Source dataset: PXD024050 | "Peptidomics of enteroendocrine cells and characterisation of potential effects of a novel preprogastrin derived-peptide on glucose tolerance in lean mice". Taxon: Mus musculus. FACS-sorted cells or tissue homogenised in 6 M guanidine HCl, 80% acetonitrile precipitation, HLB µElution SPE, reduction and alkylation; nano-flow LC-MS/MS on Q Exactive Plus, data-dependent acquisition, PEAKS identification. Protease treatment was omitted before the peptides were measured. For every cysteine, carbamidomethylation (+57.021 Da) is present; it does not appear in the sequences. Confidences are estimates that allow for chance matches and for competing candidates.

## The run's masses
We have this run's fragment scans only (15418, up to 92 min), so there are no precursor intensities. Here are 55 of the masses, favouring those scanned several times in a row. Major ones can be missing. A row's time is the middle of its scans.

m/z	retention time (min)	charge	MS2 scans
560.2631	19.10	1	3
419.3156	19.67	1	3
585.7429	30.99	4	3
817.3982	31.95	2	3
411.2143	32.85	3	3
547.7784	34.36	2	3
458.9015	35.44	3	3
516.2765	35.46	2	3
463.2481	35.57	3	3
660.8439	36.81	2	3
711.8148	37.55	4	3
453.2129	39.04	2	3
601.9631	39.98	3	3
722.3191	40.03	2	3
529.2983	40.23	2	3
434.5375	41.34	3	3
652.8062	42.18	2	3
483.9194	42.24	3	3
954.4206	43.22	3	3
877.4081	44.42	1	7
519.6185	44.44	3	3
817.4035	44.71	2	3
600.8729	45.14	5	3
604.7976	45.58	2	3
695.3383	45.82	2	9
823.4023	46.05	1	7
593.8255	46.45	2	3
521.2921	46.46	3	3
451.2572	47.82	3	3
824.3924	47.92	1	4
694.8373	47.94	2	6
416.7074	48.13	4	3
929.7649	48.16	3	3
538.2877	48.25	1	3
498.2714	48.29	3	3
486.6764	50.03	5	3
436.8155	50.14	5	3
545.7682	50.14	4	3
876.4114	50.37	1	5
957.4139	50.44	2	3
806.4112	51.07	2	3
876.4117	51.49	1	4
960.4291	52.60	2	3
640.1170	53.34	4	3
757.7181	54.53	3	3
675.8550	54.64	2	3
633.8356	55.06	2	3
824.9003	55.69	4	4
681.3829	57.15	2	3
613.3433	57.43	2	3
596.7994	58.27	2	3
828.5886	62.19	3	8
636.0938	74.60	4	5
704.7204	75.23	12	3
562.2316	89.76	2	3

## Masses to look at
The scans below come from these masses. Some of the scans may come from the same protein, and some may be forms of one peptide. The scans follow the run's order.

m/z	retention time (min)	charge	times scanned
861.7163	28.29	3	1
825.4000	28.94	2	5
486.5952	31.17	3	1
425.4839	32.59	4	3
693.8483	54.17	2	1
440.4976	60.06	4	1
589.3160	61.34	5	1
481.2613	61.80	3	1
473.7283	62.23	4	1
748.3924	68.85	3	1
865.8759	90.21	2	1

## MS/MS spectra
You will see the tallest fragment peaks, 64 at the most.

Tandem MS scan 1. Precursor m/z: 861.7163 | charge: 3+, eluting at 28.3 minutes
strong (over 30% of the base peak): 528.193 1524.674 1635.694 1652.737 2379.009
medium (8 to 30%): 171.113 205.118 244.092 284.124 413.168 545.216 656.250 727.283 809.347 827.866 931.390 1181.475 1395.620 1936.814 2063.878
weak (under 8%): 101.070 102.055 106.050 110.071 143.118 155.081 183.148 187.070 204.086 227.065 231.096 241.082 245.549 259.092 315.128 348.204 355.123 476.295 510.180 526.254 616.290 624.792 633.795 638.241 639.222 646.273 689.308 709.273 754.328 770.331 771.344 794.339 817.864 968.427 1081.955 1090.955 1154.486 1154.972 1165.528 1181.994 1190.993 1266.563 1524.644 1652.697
Best candidate: PIHKTDEETNTEEQPGEEDQAVS
Reliability: 99%
Source protein: Alpha-defensin 5 (Defa5, P28312)
Peak assignments:
mz,ion
101.070,imm. Q
102.055,imm. E
106.050,y1
110.071,imm. H
143.118,int. AV-CO
155.081,int. PG
171.113,int. AV
183.148,a2
187.070,int. GE
205.118,y2
231.096,int. ET
241.082,int. EE-H2O
244.092,int. DQ
259.092,int. EE
284.124,int. PGE
315.128,int. DQA
348.204,b3
413.168,int. PGEE
476.295,b4
526.254,b9^2
528.193,int. PGEED
624.792,b11-H2O^2
633.795,b11^2
656.250,int. PGEEDQ
689.308,b12-H2O^2
754.328,b13-NH3^2
817.864,b14-H2O^2
931.390,y9
968.427,b17^2
1081.955,b19-NH3^2
1154.486,b20^2
1165.528,b10
1181.475,b21-NH3^2
1395.620,b12
1524.674,b13
1635.694,b14-NH3
1652.737,b14
2379.009,b21

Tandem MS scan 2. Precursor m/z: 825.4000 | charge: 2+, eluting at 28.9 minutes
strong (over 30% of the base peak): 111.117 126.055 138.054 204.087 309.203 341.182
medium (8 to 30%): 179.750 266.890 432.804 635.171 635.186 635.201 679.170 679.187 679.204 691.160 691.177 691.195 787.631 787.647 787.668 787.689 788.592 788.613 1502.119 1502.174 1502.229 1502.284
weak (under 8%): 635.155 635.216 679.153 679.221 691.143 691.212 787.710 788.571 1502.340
Best candidate: no confident match

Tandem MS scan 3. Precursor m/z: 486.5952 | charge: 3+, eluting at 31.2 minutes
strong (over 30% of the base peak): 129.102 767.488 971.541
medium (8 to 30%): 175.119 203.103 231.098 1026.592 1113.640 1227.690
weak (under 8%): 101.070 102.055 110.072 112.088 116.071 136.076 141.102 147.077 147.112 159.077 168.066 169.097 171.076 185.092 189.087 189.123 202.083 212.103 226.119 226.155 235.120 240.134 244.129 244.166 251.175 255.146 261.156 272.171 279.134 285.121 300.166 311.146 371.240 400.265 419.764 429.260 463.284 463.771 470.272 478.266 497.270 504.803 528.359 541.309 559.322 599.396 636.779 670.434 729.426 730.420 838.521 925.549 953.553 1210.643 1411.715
Best candidate: TENSTSAPAAKPKR
Reliability: 98%
Source protein: Histone H1.0 (H1-0, P10922)
Peak assignments:
mz,ion
102.055,imm. E
112.088,imm. R-NH3
175.119,y1
203.103,a2
231.098,b2
240.134,int. APA
400.265,y3
419.764,y8^2
463.284,y9^2
504.803,y10-H2O^2
528.359,y4
599.396,y5
670.434,y6
767.488,y7
838.521,y8
925.549,y9
1026.592,y10
1113.640,y11
1210.643,y12-NH3
1227.690,y12

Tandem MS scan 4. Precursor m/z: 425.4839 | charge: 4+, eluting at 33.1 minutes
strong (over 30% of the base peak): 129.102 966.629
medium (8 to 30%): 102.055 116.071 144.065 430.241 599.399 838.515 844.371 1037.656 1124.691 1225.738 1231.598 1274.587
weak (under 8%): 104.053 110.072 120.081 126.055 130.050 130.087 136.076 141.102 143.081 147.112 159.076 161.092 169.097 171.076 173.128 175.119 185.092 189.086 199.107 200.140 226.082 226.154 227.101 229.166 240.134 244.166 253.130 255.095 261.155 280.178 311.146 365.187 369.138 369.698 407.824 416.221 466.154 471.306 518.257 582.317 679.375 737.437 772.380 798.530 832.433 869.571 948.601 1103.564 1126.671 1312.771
Best candidate: [Acetyl]-TENSTSAPAAKPKRAK
Reliability: 99%
Source protein: Histone H1.0 (H1-0, P10922)
Peak assignments:
mz,ion
102.055,imm. E
116.071,a1
129.102,y1-H2O
130.087,y1-NH3
141.102,int. AP-CO
143.081,int. AA
144.065,b1
147.112,y1
159.076,int. SA
161.092,int. ST-CO
169.097,int. AP
171.076,int. ST-H2O
189.086,int. ST
200.140,y2-H2O
226.154,int. KP
240.134,int. APA
255.095,b2-H2O
369.138,b3-H2O
599.399,y5
798.530,y7
869.571,y8
966.629,y9
1037.656,y10
1124.691,y11
1225.738,y12
1312.771,y13

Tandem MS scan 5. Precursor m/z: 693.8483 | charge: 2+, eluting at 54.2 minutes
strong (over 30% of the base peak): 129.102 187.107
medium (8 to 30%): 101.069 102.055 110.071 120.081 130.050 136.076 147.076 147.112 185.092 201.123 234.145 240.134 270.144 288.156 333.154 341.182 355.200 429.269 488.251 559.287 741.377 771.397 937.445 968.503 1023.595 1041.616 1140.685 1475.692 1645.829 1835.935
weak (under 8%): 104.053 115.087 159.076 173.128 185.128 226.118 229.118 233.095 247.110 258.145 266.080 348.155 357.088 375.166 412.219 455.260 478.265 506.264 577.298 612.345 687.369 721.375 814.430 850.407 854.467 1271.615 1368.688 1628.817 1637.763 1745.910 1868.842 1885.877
Best candidate: SSLMNLEEKPAPA
Reliability: 99%
Source protein: Apolipoprotein A-II (Apoa2, P09813)
Peak assignments:
mz,ion
102.055,imm. E
104.053,imm. M
147.076,a2
187.107,y2
240.134,y3-H2O
258.145,y3
270.144,b3-H2O
288.156,b3
355.200,y4
741.377,y7
854.467,y8
968.503,y9

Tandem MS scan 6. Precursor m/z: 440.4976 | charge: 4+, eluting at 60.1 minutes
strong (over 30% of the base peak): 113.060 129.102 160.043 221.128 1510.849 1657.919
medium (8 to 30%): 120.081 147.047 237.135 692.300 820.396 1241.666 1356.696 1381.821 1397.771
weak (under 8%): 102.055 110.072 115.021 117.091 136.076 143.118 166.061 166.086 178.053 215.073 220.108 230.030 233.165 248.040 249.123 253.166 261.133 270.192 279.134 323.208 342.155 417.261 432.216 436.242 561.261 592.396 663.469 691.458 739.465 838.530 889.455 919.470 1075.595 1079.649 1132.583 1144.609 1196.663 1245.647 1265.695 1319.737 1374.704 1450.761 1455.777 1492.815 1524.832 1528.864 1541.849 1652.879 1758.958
Best candidate: TFLRPPKVKMEQRE
Reliability: 99%
Source protein: DnaJ homolog subfamily C member 8 (Dnajc8, Q6NZB0)
Peak assignments:
mz,ion
102.055,imm. E
120.081,imm. F
221.128,a2
249.123,b2
270.192,int. LR
323.208,int. PPK
417.261,int. FLR
432.216,y3
436.242,p-NH3^4
561.261,y4
692.300,y5
820.396,y6
919.470,y7
1144.609,y9
1241.666,y10
1397.771,y11
1510.849,y12
1657.919,y13
1758.958,p

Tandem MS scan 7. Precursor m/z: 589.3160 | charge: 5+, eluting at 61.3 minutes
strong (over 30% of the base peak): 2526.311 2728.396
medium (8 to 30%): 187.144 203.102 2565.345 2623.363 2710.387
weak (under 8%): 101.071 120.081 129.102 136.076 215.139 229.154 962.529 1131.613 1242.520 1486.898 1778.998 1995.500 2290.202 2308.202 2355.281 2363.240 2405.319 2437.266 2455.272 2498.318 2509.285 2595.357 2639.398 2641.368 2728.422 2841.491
Best candidate: TIYCQNRVEYEKRVRAQAKKFAPS
Reliability: 90%
Source protein: SUMO-conjugating enzyme UBC9 (Ube2i, P63280)
Peak assignments:
mz,ion
101.071,imm. Q
120.081,imm. F
136.076,imm. Y
187.144,a2
203.102,y2
215.139,b2
1486.898,y13
1778.998,y15
2405.319,y20
2565.345,y21
2710.387,y22-H2O
2728.422,y22
2841.491,y23

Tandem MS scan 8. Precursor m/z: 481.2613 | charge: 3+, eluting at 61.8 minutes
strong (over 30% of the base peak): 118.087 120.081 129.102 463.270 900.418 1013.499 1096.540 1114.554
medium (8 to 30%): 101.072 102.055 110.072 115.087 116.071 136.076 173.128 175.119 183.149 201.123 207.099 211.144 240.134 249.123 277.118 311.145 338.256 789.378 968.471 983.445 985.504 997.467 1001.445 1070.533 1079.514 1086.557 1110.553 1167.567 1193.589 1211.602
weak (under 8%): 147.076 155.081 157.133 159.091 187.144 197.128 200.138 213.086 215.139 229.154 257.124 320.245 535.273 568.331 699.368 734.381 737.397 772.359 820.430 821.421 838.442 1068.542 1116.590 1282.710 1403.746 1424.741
Best candidate: FEKTHEQLTPLV
Reliability: 98%
Source protein: Apolipoprotein A-II (Apoa2, P09813)
Peak assignments:
mz,ion
101.072,imm. Q
102.055,imm. E
110.072,imm. H
118.087,y1
120.081,imm. F
183.149,int. PL-CO
187.144,int. LT-CO
197.128,int. LT-H2O
211.144,int. PL
215.139,int. LT
249.123,a2
277.118,b2
772.359,b6
900.418,b7
985.504,a8
1013.499,b8
1086.557,a9
1096.540,b9-H2O
1114.554,b9
1193.589,b10-H2O
1211.602,b10

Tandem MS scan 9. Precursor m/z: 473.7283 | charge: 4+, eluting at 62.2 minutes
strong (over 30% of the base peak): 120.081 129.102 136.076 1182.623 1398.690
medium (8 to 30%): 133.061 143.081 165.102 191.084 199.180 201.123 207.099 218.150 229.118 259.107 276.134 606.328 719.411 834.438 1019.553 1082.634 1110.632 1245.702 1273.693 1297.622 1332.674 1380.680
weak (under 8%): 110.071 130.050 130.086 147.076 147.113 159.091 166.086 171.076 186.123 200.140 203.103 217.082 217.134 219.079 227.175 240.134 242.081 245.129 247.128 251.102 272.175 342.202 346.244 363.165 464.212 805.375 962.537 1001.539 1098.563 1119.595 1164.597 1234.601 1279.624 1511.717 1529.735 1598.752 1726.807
Best candidate: FQSMTDYGKDLMEKAK
Reliability: 99%
Source protein: Apolipoprotein A-II (Apoa2, P09813)
Peak assignments:
mz,ion
120.081,imm. F
129.102,y1-H2O
130.086,y1-NH3
136.076,imm. Y
147.113,y1
186.123,int. GK
191.084,int. SM-CO
200.140,y2-H2O
201.123,y2-NH3
217.082,int. TD
218.150,y2
219.079,int. SM
229.118,int. DL
259.107,b2-NH3
276.134,b2
346.244,y3
363.165,b3
464.212,int. DYGK
606.328,y5
719.411,y6
834.438,y7
962.537,y8
1001.539,y9-H2O
1019.553,y9
1164.597,y10-H2O
1182.623,y10
1279.624,y11-H2O
1380.680,y12-H2O
1398.690,y12
1511.717,y13-H2O
1529.735,y13
1598.752,y14-H2O
1726.807,y15-H2O

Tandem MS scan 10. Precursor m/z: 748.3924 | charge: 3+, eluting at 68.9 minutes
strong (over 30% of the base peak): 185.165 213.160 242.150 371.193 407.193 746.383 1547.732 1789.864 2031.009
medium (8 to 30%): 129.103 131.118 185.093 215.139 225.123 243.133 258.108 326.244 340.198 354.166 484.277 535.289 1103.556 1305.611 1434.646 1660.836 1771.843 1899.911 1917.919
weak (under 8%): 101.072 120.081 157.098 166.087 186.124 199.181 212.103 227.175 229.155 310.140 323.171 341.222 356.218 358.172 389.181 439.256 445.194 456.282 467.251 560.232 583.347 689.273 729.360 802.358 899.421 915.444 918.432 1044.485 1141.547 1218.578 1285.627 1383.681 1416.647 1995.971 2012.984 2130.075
Best candidate: LVLQEILESDGKGDPNKPSGF
Reliability: 99%
Source protein: PDZ and LIM domain protein 1 (Pdlim1, O70400)
Peak assignments:
mz,ion
101.072,imm. Q
120.081,imm. F
157.098,int. PS-CO
166.087,y1
185.093,int. PS
185.165,a2
186.124,int. GK
199.181,int. IL-CO
212.103,int. PN
213.160,b2
215.139,int. EI-CO
225.123,int. EI-H2O
227.175,int. IL
242.150,int. LQ
243.133,int. EI
258.108,int. QE
310.140,y3
326.244,b3
340.198,int. PNK
341.222,int. VLQ
356.218,int. EIL
358.172,int. DGKG
371.193,int. LQE
389.181,y4-H2O
407.193,y4
445.194,int. LESD
484.277,int. LQEI
535.289,y5
583.347,b5
729.360,y7-NH3
746.383,y7
918.432,y9
1103.556,y11
1218.578,y12
1305.611,y13
1416.647,y14-H2O
1434.646,y14
1547.732,y15
1771.843,y17-H2O
1789.864,y17
1899.911,y18-H2O
1917.919,y18
2012.984,y19-H2O
2031.009,y19
2130.075,y20

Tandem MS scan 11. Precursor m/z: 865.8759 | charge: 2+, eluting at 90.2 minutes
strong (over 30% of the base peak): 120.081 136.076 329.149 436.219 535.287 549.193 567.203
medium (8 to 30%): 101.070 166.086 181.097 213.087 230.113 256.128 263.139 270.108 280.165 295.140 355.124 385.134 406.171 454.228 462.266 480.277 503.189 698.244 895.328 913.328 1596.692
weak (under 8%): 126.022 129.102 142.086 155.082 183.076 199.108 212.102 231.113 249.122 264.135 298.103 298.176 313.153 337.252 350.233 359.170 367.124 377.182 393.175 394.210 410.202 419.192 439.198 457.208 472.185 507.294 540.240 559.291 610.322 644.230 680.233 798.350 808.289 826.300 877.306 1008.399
Best candidate: [Gln->pyro-Glu]-QADGPDMQSLFTQYF
Reliability: 99%
Source protein: Apolipoprotein A-II (Apoa2, P09813)
Peak assignments:
mz,ion
101.070,imm. Q
120.081,imm. F
136.076,imm. Y
155.082,a2
166.086,y1
183.076,b2
212.102,int. TQ-H2O
213.087,int. PD
230.113,int. TQ
231.113,int. FT-H2O
249.122,int. FT
270.108,a3
298.103,b3
329.149,y2
355.124,b4
359.170,int. FTQ-H2O
377.182,int. FTQ
385.134,int. DGPD
393.175,int. TQY
439.198,y3-H2O
457.208,y3
472.185,int. PDMQ
540.240,y4-H2O
549.193,b6-H2O
567.203,b6
680.233,b7-H2O
698.244,b7
808.289,b8-H2O
826.300,b8
895.328,b9-H2O
913.328,b9
1008.399,b10-H2O

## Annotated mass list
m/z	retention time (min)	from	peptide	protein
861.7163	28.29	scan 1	PIHKTDEETNTEEQPGEEDQAVS	Defa5
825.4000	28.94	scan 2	not assigned	-
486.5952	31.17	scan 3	TENSTSAPAAKPKR	H1-0
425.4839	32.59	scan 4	[Acetyl]-TENSTSAPAAKPKRAK	H1-0
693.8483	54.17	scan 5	SSLMNLEEKPAPA	Apoa2
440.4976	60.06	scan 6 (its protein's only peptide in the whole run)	TFLRPPKVKMEQRE	Dnajc8 (rests on one peptide)
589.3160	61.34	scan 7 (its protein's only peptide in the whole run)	TIYCQNRVEYEKRVRAQAKKFAPS	Ube2i (rests on one peptide)
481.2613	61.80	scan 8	FEKTHEQLTPLV	Apoa2
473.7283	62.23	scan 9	FQSMTDYGKDLMEKAK	Apoa2
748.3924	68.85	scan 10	LVLQEILESDGKGDPNKPSGF	Pdlim1
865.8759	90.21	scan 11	[Gln->pyro-Glu]-QADGPDMQSLFTQYF	Apoa2

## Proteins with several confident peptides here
- Scans 3 and 4: 2 peptides of Histone H1.0 (H1-0, P10922). These scans cover residues 2-17 of its 194 residues.
- Scans 5, 8, 9 and 11: 4 peptides of Apolipoprotein A-II (Apoa2, P09813). These scans cover residues 24-53, 65-76 and 88-100 of its 102 residues.